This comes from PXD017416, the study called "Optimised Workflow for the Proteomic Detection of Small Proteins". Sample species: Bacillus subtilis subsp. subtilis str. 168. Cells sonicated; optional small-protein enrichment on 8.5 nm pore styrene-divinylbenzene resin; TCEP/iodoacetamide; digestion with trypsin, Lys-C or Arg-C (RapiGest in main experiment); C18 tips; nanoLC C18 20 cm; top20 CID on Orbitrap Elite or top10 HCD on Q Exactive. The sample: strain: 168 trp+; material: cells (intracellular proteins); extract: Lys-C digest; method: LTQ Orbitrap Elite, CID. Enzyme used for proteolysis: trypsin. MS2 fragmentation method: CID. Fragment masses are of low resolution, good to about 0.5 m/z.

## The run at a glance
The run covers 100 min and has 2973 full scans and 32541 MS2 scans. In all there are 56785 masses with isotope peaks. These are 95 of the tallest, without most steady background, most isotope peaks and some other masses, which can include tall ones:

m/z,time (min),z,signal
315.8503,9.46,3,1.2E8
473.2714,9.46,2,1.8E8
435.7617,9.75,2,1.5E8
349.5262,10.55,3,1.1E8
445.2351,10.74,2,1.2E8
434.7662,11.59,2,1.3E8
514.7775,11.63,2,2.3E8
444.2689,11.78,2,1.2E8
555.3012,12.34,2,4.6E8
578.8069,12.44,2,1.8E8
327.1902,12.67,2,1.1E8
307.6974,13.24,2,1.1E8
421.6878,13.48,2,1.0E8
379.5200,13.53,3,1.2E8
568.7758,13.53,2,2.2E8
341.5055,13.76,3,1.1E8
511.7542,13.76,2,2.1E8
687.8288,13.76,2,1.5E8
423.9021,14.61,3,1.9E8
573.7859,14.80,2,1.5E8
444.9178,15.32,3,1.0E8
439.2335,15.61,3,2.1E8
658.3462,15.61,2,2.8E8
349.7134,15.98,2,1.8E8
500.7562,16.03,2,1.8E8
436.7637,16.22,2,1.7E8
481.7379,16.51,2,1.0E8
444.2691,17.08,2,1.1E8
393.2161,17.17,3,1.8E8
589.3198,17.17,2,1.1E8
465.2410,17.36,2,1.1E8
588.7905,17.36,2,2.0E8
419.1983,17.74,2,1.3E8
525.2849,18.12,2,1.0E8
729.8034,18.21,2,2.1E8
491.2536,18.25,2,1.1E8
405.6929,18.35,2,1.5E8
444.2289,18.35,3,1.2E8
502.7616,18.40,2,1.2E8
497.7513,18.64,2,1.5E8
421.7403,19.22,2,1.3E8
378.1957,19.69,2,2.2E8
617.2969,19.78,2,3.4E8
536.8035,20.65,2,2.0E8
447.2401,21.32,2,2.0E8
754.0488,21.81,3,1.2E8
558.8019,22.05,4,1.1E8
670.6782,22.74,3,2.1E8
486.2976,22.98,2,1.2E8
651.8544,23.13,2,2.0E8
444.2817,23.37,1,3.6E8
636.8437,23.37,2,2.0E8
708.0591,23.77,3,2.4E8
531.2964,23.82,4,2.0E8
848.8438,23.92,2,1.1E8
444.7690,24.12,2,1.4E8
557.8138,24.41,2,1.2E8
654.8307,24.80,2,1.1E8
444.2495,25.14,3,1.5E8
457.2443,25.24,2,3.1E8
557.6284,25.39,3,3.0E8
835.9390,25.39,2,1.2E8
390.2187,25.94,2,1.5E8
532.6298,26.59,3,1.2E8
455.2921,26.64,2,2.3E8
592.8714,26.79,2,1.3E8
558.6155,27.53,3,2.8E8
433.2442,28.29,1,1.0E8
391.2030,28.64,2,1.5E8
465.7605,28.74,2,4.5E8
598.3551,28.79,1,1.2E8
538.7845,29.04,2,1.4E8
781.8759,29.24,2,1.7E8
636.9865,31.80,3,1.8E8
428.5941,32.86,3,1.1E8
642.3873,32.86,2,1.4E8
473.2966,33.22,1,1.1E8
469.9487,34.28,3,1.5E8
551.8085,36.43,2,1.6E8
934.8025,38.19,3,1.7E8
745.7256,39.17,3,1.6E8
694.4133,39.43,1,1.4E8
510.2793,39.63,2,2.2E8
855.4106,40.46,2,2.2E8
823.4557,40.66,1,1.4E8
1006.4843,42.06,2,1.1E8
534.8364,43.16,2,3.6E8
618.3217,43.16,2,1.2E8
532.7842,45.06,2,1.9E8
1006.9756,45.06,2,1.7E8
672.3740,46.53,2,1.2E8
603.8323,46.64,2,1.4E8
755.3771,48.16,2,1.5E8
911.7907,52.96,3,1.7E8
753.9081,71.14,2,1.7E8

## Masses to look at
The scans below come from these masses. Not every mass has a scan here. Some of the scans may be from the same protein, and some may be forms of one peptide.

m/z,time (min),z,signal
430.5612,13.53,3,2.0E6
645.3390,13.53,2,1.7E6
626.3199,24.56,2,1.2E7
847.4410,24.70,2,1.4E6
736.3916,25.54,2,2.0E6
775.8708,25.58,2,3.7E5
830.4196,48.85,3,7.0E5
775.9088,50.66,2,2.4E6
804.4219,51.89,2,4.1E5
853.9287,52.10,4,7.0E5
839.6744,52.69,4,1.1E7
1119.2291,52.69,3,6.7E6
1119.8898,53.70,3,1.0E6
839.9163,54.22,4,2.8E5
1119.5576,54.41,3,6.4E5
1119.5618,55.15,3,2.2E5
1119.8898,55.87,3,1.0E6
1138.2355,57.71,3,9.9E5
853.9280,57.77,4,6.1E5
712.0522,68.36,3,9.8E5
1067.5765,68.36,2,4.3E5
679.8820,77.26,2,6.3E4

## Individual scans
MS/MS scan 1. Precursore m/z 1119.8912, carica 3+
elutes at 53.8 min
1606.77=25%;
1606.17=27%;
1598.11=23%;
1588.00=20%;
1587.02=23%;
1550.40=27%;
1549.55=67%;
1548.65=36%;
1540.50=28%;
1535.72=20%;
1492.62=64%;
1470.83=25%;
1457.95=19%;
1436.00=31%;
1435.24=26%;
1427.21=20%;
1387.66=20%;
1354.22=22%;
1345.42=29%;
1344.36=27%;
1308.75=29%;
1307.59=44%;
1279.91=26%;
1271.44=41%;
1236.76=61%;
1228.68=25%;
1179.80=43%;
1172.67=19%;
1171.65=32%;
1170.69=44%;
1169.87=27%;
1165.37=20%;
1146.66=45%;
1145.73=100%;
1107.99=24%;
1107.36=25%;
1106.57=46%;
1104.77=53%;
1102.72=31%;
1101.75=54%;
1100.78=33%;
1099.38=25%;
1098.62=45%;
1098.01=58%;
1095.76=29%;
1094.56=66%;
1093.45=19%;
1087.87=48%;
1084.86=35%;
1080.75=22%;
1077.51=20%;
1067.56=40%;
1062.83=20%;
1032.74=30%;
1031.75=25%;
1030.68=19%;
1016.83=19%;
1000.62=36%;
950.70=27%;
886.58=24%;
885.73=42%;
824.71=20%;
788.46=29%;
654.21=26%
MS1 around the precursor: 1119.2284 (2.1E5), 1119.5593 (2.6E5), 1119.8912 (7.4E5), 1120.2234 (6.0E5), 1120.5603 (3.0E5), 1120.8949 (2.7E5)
Peptide: YN[+0.9840]QLLRIEDQLAETAQYHGINSFYN[+0.9840]LNK
Posterior probability: 0.25
Runners-up: YNQ[+0.9840]LLRIEDQLAETAQYHGINSFYN[+0.9840]LNK, 0.20; YN[+0.9840]QLLRIEDQLAETAQYHGINSFYNLN[+0.9840]K, 0.10; YNQ[+0.9840]LLRIEDQLAETAQYHGINSFYNLN[+0.9840]K, 0.10
Matched peaks, taking the likeliest candidate:
950.70  y16^2+
1000.62  y8
1031.75  b8
1094.56  b18^2+
1106.57  y19^2+
1170.69  y10
1171.65  y10 M+1
1179.80  b20^2+
1228.68  y21^2+
1236.76  b21^2+
1307.59  y11
1308.75  y11 M+1
1387.66  b11
1435.24  b24^2+
1470.83  y12
1492.62  b25^2+
1540.50  y26^2+ or b26-H2O^2+
1549.55  b26^2+
1598.11  y27^2+

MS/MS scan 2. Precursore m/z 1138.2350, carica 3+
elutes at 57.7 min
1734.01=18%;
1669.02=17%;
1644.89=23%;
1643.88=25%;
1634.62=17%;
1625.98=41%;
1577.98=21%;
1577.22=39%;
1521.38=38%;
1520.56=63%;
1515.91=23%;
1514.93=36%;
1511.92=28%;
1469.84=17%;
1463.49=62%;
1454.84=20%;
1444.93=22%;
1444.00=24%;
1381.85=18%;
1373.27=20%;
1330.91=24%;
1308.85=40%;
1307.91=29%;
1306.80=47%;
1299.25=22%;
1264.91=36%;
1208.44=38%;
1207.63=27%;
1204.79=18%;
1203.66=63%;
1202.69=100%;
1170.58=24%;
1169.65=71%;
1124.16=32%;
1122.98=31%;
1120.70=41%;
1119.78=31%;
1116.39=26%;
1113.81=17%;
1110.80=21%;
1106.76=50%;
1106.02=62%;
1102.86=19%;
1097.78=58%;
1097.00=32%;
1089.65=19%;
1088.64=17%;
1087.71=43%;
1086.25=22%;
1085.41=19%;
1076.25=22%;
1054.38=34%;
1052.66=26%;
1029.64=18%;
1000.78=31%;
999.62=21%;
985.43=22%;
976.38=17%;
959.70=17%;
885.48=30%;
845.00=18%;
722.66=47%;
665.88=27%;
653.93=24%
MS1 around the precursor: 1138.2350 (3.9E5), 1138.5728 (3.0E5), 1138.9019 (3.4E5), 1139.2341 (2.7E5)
Peptide: YNQLLRIE[+57.0215]DQLAETAQYHGINSFYNLNK
Posterior probability: 0.30
Runners-up: [+57.0215]-YNQLLRIEDQLAETAQYHGINSFYNLNK, 0.15; YNQLLRIED[+57.0215]QLAETAQYHGINSFYNLNK, 0.05
Matched peaks, taking the likeliest candidate:
653.93  y11^2+
665.88  b10^2+
722.66  b11^2+
885.48  y7 or y15^2+
999.62  y8
1054.38  b17^2+
1087.71  b8
1088.64  b8 M+1
1089.65  b27^3+
1106.02  y19^2+
1113.81  b18-H2O^2+
1122.98  b18^2+
1169.65  y10
1170.58  y10 M+1
1202.69  b9
1203.66  b9 M+1
1207.63  b20^2+
1264.91  b21^2+
1299.25  b22-H2O^2+
1306.80  y11
1307.91  y11 M+1
1330.91  b10
1381.85  b23^2+
1444.00  b11
1444.93  b11 M+1
1463.49  b24^2+
1469.84  y12
1514.93  b12
1515.91  b12 M+1
1520.56  b25^2+
1577.22  b26^2+
1643.88  b13
1644.89  b13 M+1
1669.02  y14

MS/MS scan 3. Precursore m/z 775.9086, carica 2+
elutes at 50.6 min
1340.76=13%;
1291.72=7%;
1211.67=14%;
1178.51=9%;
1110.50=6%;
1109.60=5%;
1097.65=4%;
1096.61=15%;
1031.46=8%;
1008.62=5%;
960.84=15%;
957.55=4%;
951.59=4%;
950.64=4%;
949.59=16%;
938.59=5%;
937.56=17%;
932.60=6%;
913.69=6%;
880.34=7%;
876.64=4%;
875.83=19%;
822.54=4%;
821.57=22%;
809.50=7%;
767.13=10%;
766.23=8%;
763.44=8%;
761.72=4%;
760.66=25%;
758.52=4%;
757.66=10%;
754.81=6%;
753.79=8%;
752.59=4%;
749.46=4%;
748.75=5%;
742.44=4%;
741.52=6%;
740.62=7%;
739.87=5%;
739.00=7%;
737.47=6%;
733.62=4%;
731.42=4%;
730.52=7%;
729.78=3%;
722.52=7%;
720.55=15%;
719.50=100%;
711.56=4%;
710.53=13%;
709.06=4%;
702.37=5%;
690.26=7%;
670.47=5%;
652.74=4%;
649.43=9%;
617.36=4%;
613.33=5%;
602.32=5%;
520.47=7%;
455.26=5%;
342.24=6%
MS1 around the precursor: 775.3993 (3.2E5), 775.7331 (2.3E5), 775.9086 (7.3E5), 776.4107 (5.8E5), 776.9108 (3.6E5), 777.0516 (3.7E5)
Peptide: LPEDFQTAEFLLK
Posterior probability: 0.99
Matched peaks:
455.26  b4
520.47  y4
602.32  b5
649.43  y5
710.53  y12-H2O^2+
719.50  y12^2+
730.52  b6
767.13  precursor-H2O^2+
821.57  y7
822.54  y7 M+1
932.60  y8-NH3
949.59  y8
950.64  y8 M+1
1031.46  b9
1096.61  y9
1097.65  y9 M+1
1178.51  b10
1211.67  y10
1291.72  b11
1340.76  y11

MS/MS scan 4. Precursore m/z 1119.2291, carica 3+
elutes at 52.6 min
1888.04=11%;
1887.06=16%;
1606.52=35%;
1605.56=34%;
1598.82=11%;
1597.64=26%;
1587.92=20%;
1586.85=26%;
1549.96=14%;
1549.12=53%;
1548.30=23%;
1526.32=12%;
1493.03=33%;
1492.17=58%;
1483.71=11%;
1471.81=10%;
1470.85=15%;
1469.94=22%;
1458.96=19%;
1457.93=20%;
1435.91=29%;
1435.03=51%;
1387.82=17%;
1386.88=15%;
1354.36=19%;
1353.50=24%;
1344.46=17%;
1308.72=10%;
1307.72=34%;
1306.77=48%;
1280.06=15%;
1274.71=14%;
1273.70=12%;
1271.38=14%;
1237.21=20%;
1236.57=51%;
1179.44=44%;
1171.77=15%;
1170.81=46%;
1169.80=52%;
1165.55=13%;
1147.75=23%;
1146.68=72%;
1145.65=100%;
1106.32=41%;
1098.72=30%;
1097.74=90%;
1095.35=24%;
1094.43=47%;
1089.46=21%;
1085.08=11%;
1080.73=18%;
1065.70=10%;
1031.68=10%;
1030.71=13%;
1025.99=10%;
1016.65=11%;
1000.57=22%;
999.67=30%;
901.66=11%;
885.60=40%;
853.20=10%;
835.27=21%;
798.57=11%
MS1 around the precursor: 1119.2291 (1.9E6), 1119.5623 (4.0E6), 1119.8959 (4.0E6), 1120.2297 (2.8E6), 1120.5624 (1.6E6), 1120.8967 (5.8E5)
Peptide: YNQLLRIEDQLAETAQYHGINSFYNLNK
Posterior probability: 0.99
Matched peaks:
798.57  y6
835.27  y14^2+
885.60  y7 or y15^2+
901.66  b7
999.67  y8
1000.57  y8 M+1
1016.65  b17-H2O^2+
1025.99  b17^2+
1030.71  b8
1031.68  b8 M+1
1094.43  b18^2+
1106.32  y19^2+
1145.65  b9
1146.68  b9 M+1
1169.80  y10
1170.81  y10 M+1
1179.44  b20^2+
1236.57  b21^2+
1273.70  b10
1280.06  b22^2+
1306.77  y11
1307.72  y11 M+1
1344.46  b23-H2O^2+
1353.50  b23^2+
1386.88  b11
1435.03  b24^2+
1457.93  b12
1458.96  b12 M+1
1469.94  y12
1470.85  y12 M+1
1492.17  b25^2+
1548.30  b26^2+
1586.85  b13
1587.92  b13 M+1
1605.56  b27^2+
1887.06  b16
1888.04  b16 M+1

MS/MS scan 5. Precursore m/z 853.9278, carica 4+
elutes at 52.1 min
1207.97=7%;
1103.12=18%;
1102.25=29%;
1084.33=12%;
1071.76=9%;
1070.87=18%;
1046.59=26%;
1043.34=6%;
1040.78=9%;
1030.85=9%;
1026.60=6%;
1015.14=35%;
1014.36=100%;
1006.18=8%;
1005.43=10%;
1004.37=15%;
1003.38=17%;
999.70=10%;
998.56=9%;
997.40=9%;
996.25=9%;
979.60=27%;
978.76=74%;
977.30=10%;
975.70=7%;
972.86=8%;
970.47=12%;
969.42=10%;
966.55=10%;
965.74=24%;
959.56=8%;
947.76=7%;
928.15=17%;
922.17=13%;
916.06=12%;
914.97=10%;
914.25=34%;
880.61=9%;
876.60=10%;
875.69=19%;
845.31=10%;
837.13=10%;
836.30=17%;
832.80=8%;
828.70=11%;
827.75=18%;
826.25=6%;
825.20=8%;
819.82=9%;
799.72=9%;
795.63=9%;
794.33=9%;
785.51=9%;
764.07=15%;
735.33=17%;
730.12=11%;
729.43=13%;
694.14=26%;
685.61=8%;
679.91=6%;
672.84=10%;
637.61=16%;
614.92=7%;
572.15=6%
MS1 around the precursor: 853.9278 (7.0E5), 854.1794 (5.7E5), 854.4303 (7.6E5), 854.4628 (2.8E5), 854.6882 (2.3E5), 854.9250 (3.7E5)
Peptide: YNQLLRIEDQLAETAQYH[+57.0215]GINSFYNLNK
Posterior probability: 0.50
Runners-up: YNQLLRIEDQLAE[+57.0215]TAQYHGINSFYNLNK, 0.15
Matched peaks, taking the likeliest candidate:
637.61  b10^2+
694.14  b11^2+
729.43  b12^2+
914.25  y15^2+
978.76  y16^2+
1014.36  y17^2+
1070.87  y18^2+
1207.97  b20^2+

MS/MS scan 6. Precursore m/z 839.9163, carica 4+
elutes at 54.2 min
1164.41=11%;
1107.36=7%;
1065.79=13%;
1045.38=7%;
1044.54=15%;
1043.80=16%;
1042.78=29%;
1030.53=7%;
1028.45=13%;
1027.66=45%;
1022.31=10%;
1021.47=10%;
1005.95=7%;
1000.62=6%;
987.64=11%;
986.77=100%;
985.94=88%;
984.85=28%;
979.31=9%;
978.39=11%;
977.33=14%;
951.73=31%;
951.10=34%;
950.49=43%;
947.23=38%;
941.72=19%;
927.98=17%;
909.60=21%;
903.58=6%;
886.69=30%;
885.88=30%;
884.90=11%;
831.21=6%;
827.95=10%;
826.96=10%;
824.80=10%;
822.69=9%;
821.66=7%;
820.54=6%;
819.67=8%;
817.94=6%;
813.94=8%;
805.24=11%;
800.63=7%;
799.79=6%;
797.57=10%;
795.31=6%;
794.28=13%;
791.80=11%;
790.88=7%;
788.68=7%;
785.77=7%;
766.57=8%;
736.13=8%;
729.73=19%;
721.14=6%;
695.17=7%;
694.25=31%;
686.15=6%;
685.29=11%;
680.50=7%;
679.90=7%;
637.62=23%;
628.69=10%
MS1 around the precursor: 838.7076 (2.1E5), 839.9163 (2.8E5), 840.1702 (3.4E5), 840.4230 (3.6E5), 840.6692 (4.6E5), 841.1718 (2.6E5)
Peptide: YNQLLRIEDQLAETAQYHGINSFYN[+0.9840]LNK
Posterior probability: 0.45
Runners-up: YNQLLRIEDQLAETAQYHGINSFYNLN[+0.9840]K, 0.40; YNQLLRIEDQLAETAQYHGIN[+0.9840]SFYNLNK, 0.05
Matched peaks, taking the likeliest candidate:
637.62  b10^2+
694.25  b11^2+
729.73  b12^2+ or b18^3+
885.88  y15^2+
947.23  y24^3+
950.49  y16^2+
985.94  y17^2+
1000.62  y8
1030.53  b8
1042.78  y18^2+
1164.41  y20^2+

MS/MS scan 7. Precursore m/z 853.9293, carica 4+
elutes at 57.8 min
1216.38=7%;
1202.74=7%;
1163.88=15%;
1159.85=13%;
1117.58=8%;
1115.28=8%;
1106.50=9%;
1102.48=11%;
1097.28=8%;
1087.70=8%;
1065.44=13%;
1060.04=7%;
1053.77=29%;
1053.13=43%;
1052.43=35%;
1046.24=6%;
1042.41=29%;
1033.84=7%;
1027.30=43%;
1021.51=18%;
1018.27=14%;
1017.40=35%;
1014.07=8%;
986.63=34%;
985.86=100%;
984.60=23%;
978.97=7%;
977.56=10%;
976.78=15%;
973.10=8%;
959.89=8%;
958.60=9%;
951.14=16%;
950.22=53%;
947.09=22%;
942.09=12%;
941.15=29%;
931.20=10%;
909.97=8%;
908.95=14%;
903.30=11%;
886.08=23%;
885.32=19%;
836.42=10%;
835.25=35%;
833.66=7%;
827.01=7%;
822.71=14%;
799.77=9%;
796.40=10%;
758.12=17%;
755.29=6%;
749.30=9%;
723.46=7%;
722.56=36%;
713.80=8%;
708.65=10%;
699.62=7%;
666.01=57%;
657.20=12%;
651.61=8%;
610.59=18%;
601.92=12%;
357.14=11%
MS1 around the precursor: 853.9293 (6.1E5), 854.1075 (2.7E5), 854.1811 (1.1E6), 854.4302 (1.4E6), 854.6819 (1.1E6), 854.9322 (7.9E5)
Peptide: [+57.0215]-YNQLLRIEDQLAETAQYHGINSFYNLNK
Posterior probability: 0.35
Runners-up: YNQLLRIE[+57.0215]DQLAETAQYHGINSFYNLNK, 0.15
Matched peaks, taking the likeliest candidate:
357.14  y3-NH3
601.92  b9^2+
666.01  b10^2+
722.56  b11^2+
758.12  b12^2+
822.71  b13^2+
835.25  y14^2+
885.32  y7 or y15^2+
908.95  b15^2+ or y23^3+
950.22  y16^2+
958.60  b7
985.86  y17^2+
1014.07  b25^3+
1027.30  y26^3+
1042.41  y18^2+
1087.70  b8
1097.28  y19-H2O^2+
1106.50  y19^2+
1163.88  y20^2+
1202.74  b9

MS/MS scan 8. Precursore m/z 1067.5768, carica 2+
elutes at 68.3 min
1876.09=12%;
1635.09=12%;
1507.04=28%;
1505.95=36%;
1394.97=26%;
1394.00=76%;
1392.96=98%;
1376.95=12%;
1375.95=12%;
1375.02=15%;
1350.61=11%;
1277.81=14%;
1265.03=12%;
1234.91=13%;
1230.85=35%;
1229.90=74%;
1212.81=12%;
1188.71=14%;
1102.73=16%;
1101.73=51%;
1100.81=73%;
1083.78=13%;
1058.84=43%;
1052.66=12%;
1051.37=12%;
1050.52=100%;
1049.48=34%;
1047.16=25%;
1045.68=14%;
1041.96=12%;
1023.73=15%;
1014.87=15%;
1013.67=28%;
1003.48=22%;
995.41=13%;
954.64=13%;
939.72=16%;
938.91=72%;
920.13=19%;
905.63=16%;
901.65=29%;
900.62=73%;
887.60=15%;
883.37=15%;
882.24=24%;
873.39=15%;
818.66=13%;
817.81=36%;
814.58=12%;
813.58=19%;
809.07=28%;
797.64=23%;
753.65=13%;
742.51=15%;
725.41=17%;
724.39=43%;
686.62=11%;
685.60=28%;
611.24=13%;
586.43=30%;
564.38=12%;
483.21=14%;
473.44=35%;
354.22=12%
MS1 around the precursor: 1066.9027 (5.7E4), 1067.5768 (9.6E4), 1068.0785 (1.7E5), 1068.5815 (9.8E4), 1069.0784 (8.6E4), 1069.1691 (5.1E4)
Peptide: EELEQLYESLSQVLGRLK
Posterior probability: 0.99
Matched peaks:
354.22  b3-H2O
473.44  y4
586.43  y5
685.60  y6
686.62  y6 M+1
724.39  b6-H2O
742.51  b6
753.65  y13^2+
813.58  y7
814.58  y7 M+1
817.81  y14^2+
882.24  y15^2+
887.60  b7-H2O
900.62  y8
901.65  y8 M+1
905.63  b7
938.91  y16^2+
1013.67  y9
1014.87  y9 M+1
1058.84  precursor-H2O^2+
1083.78  y10-NH3
1100.81  y10
1101.73  y10 M+1
1212.81  y11-NH3
1229.90  y11
1230.85  y11 M+1
1392.96  y12
1394.00  y12 M+1
1505.95  y13
1507.04  y13 M+1
1876.09  y16

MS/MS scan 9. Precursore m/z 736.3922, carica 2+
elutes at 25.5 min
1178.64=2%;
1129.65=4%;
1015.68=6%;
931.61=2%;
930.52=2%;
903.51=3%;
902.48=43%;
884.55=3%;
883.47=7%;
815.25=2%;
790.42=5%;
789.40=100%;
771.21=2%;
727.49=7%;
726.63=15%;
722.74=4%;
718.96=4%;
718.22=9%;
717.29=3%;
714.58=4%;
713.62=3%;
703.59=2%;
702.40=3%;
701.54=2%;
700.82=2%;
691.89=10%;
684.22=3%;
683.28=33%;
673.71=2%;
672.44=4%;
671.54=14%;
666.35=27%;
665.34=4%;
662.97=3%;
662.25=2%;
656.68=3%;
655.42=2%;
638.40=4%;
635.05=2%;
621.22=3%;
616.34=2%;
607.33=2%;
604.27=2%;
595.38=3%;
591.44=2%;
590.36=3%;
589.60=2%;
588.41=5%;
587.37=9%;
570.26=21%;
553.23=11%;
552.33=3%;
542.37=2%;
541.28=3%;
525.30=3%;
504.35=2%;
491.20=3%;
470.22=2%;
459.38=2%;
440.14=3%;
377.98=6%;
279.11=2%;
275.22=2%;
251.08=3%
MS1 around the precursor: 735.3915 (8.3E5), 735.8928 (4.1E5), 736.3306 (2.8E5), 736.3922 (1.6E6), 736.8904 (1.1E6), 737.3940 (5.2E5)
Peptide: GAQAEITELAEALR
Posterior probability: 0.80
Matched peaks:
440.14  b5-NH3
541.28  y5-H2O
552.33  b6-H2O
553.23  b6-NH3
570.26  b6
655.42  y6-NH3
671.54  b7
902.48  y8
903.51  y8 M+1
1015.68  y9

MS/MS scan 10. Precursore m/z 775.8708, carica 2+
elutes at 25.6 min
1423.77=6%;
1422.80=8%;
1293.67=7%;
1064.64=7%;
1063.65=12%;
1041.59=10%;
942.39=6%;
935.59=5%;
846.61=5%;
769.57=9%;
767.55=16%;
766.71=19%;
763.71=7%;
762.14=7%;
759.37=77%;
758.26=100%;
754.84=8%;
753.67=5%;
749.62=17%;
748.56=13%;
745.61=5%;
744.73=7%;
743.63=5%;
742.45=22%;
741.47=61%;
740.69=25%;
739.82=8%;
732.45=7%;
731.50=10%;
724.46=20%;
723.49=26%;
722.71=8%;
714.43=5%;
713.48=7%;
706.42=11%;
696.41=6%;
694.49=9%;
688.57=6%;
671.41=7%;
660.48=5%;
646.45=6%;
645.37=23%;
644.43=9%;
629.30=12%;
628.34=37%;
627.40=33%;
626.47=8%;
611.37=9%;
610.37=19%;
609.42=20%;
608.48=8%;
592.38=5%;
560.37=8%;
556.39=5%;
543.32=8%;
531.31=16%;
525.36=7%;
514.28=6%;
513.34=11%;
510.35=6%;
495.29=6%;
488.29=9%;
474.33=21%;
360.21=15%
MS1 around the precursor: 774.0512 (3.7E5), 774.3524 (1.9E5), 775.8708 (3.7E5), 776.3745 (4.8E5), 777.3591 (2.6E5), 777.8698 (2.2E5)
Peptide: KEDDQYYVYTVK
Posterior probability: 0.90
Matched peaks:
488.29  b4
510.35  y4
592.38  y5-NH3
609.42  y5
766.71  precursor-H2O^2+
935.59  y7
942.39  b7
1041.59  b8
1063.65  y8
1064.64  y8 M+1
1293.67  y10
1422.80  y11
1423.77  y11 M+1

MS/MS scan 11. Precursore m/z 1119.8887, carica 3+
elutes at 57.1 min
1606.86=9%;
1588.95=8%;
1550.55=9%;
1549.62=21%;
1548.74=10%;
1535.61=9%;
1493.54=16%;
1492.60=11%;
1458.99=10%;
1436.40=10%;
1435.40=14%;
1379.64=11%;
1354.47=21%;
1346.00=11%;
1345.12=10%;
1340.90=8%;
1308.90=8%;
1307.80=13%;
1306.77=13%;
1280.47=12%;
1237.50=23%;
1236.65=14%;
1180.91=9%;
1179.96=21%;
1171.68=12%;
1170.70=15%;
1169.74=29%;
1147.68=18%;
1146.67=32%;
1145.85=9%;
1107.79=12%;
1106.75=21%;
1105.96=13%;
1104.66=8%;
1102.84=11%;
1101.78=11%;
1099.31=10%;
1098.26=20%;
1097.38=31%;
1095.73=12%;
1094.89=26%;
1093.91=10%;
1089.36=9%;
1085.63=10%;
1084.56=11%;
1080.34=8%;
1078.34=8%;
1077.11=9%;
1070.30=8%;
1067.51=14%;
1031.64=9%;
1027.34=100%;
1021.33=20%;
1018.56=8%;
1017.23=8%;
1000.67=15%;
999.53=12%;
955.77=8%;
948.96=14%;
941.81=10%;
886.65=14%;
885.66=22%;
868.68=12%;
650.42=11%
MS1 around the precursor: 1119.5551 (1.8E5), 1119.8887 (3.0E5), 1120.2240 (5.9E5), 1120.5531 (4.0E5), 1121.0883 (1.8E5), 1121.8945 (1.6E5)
Peptide: YN[+0.9840]QLLRIEDQLAETAQYHGINSFYNLNK isolated at M+1
Posterior probability: 0.55
Matched peaks:
999.53  y8
1017.23  b17-H2O^2+
1027.34  y26^3+
1031.64  b8
1094.89  b18^2+
1097.38  y19-H2O^2+
1146.67  b9
1147.68  b9 M+1
1169.74  y10
1170.70  y10 M+1
1179.96  b20^2+
1236.65  b21^2+
1280.47  b22^2+
1306.77  y11
1307.80  y11 M+1
1435.40  b24^2+
1458.99  b12
1492.60  b25^2+
1548.74  b26^2+

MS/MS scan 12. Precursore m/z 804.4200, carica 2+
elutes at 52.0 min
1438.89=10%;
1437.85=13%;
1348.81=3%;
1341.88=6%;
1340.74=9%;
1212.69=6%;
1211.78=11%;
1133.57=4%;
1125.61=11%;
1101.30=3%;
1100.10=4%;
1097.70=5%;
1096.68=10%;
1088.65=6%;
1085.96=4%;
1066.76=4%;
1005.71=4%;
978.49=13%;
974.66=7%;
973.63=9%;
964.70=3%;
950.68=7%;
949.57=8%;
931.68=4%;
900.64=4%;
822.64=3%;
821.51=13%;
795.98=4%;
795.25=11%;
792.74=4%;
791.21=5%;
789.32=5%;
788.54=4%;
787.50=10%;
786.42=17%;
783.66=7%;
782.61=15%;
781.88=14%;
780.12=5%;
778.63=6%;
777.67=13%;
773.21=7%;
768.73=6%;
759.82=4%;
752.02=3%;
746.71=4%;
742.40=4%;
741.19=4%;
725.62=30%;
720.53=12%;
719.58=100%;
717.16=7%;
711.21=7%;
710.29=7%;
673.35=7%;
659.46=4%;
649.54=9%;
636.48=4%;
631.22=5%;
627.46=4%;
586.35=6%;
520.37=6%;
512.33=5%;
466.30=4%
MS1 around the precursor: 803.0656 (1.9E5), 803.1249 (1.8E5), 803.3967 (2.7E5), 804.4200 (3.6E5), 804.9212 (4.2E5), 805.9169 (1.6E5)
Compared with scan 3, this peptide measures about 57.02 Da heavier. Shared peaks include scan 3's y4, y5, y7, y8, y9, y10, y11 and y12^2+. Moved by the same mass: that scan's b4 to 512.33, b5 to 659.46, b6 to 787.50, b9 to 1088.65, b11 to 1348.81.
Peptide: [+57.0215]-LPEDFQTAEFLLK
Posterior probability: 0.90
Matched peaks:
512.33  b4
520.37  y4
649.54  y5
659.46  b5
719.58  y12^2+
720.53  y6
787.50  b6
788.54  b6 M+1
795.25  precursor-H2O^2+
821.51  y7
822.64  y7 M+1
949.57  y8
1088.65  b9
1096.68  y9
1097.70  y9 M+1
1211.78  y10
1212.69  y10 M+1
1340.74  y11
1341.88  y11 M+1
1348.81  b11
1437.85  y12
1438.89  y12 M+1

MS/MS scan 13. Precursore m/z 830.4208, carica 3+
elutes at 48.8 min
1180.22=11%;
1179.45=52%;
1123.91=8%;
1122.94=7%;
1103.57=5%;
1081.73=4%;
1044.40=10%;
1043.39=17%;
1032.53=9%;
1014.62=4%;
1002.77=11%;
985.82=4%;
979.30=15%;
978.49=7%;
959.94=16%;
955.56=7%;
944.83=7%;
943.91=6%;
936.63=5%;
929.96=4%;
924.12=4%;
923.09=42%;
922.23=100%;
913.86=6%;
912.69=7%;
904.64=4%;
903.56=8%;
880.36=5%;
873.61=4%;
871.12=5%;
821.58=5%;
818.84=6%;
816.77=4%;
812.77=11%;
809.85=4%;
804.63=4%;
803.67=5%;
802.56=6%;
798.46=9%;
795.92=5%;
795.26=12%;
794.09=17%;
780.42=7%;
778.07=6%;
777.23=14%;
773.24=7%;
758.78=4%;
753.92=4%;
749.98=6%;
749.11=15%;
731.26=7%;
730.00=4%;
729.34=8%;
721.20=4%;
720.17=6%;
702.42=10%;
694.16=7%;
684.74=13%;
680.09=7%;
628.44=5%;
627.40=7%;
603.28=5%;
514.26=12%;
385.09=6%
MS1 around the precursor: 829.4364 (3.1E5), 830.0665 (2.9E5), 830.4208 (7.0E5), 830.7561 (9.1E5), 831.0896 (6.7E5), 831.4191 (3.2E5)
Peptide: YNQLLRIEDQLAETAQYHGIN
Posterior probability: 0.99
Matched peaks:
603.28  y5
729.34  b12^2+
731.26  y6
749.11  b19^3+
794.09  b13^2+
903.56  y8
904.64  y8 M+1
1032.53  y9
1103.57  y10
1179.45  b20^2+

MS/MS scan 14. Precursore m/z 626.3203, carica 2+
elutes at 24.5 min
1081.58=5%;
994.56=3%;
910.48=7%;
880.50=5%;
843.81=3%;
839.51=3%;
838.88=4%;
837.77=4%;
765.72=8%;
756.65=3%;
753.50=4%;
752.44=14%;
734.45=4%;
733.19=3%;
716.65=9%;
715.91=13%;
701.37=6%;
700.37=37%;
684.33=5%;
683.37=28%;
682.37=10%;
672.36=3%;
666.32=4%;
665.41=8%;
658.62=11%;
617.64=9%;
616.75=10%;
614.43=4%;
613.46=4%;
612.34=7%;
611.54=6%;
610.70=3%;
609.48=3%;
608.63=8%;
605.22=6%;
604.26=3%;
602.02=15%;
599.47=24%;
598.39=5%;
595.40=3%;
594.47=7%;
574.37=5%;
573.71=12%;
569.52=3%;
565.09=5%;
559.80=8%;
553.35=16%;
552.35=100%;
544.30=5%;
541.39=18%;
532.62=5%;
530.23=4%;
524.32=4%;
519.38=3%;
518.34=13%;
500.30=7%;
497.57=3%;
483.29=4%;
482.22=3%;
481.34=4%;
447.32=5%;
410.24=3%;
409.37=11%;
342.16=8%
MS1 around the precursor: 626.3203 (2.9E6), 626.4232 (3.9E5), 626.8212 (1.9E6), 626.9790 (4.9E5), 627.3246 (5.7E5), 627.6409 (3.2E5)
Peptide: no confident match

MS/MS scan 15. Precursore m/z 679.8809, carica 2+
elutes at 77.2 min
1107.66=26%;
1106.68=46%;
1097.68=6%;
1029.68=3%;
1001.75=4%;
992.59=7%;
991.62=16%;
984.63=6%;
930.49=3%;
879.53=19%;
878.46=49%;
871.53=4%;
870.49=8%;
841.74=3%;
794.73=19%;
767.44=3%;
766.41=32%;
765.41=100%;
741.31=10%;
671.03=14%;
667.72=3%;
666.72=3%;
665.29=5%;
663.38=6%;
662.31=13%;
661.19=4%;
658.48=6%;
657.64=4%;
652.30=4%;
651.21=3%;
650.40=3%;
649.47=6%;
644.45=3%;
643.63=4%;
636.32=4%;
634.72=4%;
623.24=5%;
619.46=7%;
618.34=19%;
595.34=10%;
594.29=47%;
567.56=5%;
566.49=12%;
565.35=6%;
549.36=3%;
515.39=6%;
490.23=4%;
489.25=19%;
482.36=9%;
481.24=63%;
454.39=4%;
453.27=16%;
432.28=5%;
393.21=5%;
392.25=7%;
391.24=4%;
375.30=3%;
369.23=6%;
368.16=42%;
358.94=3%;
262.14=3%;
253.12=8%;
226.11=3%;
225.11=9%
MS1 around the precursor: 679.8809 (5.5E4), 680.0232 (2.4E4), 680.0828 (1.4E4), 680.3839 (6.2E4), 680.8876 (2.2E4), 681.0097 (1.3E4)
Peptide: none found

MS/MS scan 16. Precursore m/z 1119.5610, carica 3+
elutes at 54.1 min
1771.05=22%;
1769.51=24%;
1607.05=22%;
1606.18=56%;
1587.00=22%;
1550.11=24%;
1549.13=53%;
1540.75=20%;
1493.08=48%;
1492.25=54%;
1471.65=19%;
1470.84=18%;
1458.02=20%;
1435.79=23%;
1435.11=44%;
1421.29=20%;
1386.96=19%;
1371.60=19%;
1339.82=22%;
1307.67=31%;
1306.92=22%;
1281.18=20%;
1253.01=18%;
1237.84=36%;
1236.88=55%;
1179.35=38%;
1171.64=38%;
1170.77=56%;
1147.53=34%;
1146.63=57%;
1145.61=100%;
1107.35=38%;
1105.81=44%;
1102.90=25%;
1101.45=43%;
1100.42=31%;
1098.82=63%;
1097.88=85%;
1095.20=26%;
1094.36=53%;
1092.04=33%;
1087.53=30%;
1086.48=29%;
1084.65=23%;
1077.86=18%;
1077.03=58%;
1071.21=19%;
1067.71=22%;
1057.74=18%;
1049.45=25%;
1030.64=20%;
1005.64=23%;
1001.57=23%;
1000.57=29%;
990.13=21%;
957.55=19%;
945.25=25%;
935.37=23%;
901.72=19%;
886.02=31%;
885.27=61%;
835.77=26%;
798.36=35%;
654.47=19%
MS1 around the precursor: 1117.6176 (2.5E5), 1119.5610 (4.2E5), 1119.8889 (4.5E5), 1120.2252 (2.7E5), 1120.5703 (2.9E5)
Against scan 4, the neutral mass is about 1.00 Da heavier. The peaks in common include scan 4's b9, b13, b18^2+, b20^2+, b21^2+, b24^2+, b25^2+ and y6.
Peptide: YNQLLRIEDQLAETAQYHGIN[+0.9840]SFYNLNK
Posterior probability: 0.98
Matched peaks:
654.47  y11^2+
798.36  y6
835.77  y14^2+ or b14-H2O^2+
885.27  y7
901.72  b7
1000.57  y8
1001.57  y8 M+1
1030.64  b8
1071.21  b27^3+
1094.36  b18^2+
1145.61  b9
1146.63  b9 M+1
1170.77  y10
1171.64  y10 M+1
1179.35  b20^2+
1236.88  b21^2+
1307.67  y11
1435.11  b24^2+
1470.84  y12
1471.65  y12 M+1
1492.25  b25^2+
1549.13  b26^2+
1587.00  b13
1606.18  b27^2+
1771.05  y15

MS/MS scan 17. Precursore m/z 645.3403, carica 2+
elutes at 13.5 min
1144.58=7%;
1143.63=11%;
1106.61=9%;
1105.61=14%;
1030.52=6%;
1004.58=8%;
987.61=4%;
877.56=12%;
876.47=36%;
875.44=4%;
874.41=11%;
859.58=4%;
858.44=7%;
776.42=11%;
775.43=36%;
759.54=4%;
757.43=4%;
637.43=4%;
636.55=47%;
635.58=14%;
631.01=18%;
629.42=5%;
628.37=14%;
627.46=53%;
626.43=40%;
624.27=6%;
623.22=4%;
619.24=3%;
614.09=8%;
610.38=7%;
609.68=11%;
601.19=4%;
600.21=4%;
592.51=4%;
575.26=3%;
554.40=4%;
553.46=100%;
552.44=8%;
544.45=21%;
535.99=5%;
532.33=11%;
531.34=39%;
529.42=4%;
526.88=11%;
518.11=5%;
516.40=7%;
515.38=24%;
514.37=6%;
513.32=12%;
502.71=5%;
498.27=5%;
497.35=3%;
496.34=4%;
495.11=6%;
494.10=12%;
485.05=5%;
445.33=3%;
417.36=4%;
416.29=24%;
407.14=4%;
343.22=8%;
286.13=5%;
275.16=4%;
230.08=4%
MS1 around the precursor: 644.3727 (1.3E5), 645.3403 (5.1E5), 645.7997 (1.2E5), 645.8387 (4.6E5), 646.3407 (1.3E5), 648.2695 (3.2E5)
Peptide: AITQTEDDRIK
Posterior probability: 0.99
Matched peaks:
286.13  b3
416.29  y3
417.36  y3 M+1
498.27  b5-NH3
513.32  y4-H2O
515.38  b5
516.40  b5 M+1
531.34  y4
532.33  y4 M+1
544.45  y9-H2O^2+
553.46  y9^2+
626.43  b6-H2O
636.55  precursor-H2O^2+
757.43  y6-H2O
775.43  y6
776.42  y6 M+1
858.44  y7-H2O
859.58  y7-H2O M+1
874.41  b8
875.44  b8 M+1
876.47  y7
877.56  y7 M+1
1004.58  y8
1030.52  b9
1105.61  y9
1106.61  y9 M+1
1143.63  b10
1144.58  b10 M+1

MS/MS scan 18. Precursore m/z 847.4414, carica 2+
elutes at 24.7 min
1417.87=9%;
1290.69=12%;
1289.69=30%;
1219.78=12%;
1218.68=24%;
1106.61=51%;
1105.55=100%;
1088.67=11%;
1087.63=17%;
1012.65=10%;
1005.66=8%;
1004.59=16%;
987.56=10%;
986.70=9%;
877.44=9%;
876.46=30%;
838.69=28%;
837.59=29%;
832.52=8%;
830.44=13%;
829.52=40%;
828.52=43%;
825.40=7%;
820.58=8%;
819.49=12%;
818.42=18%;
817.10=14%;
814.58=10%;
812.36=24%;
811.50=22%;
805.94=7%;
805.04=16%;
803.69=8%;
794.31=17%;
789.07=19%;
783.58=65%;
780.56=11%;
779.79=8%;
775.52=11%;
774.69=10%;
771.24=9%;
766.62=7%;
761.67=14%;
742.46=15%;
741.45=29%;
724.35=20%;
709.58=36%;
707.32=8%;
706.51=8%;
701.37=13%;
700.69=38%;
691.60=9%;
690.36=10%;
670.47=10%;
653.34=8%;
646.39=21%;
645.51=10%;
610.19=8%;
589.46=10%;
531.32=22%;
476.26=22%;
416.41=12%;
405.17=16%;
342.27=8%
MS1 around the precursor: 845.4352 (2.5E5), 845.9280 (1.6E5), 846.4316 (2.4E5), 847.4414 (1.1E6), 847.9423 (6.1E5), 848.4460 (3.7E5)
Against scan 17, the neutral mass is about 404.20 Da heavier. The peaks in common include that scan's y3, y4, y6, y7, y8 and y9. Moved by the same mass: scan 17's b3 to 690.36 (b6 here).
Peptide: YIQAITQTEDDRIK
Posterior probability: 0.99
Matched peaks:
405.17  b3
416.41  y3
476.26  b4
531.32  y4
589.46  b5
645.51  y11^2+
646.39  y5
690.36  b6
709.58  y12^2+
775.52  y6
818.42  b7
819.49  b7 M+1
876.46  y7
877.44  y7 M+1
1004.59  y8
1005.66  y8 M+1
1105.55  y9
1106.61  y9 M+1
1218.68  y10
1219.78  y10 M+1
1289.69  y11
1290.69  y11 M+1
1417.87  y12

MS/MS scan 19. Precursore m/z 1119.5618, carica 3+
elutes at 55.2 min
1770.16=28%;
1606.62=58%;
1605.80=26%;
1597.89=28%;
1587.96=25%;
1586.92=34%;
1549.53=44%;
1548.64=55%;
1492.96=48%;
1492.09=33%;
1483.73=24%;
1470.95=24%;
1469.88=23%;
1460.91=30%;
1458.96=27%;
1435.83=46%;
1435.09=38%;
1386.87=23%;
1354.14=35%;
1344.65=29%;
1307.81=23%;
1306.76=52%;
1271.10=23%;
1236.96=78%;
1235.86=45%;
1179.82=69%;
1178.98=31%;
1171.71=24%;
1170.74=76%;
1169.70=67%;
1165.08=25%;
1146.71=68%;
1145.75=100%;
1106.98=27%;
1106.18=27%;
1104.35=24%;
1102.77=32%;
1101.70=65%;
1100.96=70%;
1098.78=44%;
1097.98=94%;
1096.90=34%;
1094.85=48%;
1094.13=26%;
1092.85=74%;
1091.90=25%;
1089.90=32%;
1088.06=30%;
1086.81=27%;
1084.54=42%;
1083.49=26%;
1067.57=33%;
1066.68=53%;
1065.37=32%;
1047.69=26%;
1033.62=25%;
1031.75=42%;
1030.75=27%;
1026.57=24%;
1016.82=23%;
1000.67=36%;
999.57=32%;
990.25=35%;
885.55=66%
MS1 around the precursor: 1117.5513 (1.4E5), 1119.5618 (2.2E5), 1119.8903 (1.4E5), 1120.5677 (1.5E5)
Peptide: YNQLLRIEDQLAETAQYHGINSFYNLNK isolated at M+1
Posterior probability: 0.60
Runners-up: YN[+0.9840]QLLRIEDQLAETAQYHGINSFYNLNK, 0.10; YNQ[+0.9840]LLRIEDQLAETAQYHGINSFYNLNK, 0.10; YNQLLRIEDQLAETAQYHGIN[+0.9840]SFYNLNK, 0.05
Matched peaks, taking the likeliest candidate:
885.55  y7
999.57  y8
1016.82  b17-H2O^2+
1030.75  b8
1094.13  b18^2+
1106.18  y19^2+
1145.75  b9
1146.71  b9 M+1
1169.70  y10
1306.76  y11
1307.81  y11 M+1
1386.87  b11
1435.09  b24^2+
1469.88  y12
1470.95  y12 M+1
1492.09  b25^2+
1548.64  b26^2+
1586.92  b13
1587.96  b13 M+1
1597.89  y13
1770.16  y15

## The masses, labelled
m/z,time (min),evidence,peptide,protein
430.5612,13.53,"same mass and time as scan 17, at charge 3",AITQTEDDRIK,yvyG
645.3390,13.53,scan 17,AITQTEDDRIK,yvyG
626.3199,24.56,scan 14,unassigned,-
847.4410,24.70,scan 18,YIQAITQTEDDRIK,yvyG
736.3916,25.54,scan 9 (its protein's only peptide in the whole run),GAQAEITELAEALR (uncertain),"thyX, if the peptide is right (rests on one peptide)"
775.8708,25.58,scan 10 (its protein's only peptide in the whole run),KEDDQYYVYTVK,yknX (rests on one peptide)
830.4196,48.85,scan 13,YNQLLRIEDQLAETAQYHGIN,eno
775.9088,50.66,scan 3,LPEDFQTAEFLLK,accD
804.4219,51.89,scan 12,[+57.0215]-LPEDFQTAEFLLK,accD
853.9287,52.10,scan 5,YNQLLRIEDQLAETAQYH[+57.0215]GINSFYNLNK (uncertain),"eno, if the peptide is right"
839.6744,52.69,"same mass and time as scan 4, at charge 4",YNQLLRIEDQLAETAQYHGINSFYNLNK,eno
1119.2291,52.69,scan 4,YNQLLRIEDQLAETAQYHGINSFYNLNK,eno
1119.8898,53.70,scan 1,YN[+0.9840]QLLRIEDQLAETAQYHGINSFYN[+0.9840]LNK (only a guess),"eno, if the peptide is right"
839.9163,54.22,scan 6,YNQLLRIEDQLAETAQYHGINSFYN[+0.9840]LNK (site uncertain),eno
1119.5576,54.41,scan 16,YNQLLRIEDQLAETAQYHGIN[+0.9840]SFYNLNK,eno
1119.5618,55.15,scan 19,YNQLLRIEDQLAETAQYHGINSFYNLNK isolated at M+1 (modification uncertain),eno
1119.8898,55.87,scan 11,YN[+0.9840]QLLRIEDQLAETAQYHGINSFYNLNK isolated at M+1 (uncertain),"eno, if the peptide is right"
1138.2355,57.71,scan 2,YNQLLRIE[+57.0215]DQLAETAQYHGINSFYNLNK (only a guess),"eno, if the peptide is right"
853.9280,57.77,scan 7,[+57.0215]-YNQLLRIEDQLAETAQYHGINSFYNLNK (only a guess),"eno, if the peptide is right"
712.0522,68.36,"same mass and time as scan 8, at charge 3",EELEQLYESLSQVLGRLK,yvyG
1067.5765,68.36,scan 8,EELEQLYESLSQVLGRLK,yvyG
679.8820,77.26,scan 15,unassigned,-

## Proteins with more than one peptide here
- Scans 4, 6, 13, 16 and 19: 2 peptides of Enolase (eno, P37869). These scans cover residues 403-430 of its 430 residues. Scans 1, 2, 5, 7 and 11 may belong here too.
- Scans 8, 17 and 18: 3 peptides of Uncharacterized protein YvyG (yvyG, P39808). These scans cover residues 49-62 and 89-106 of its 160 residues.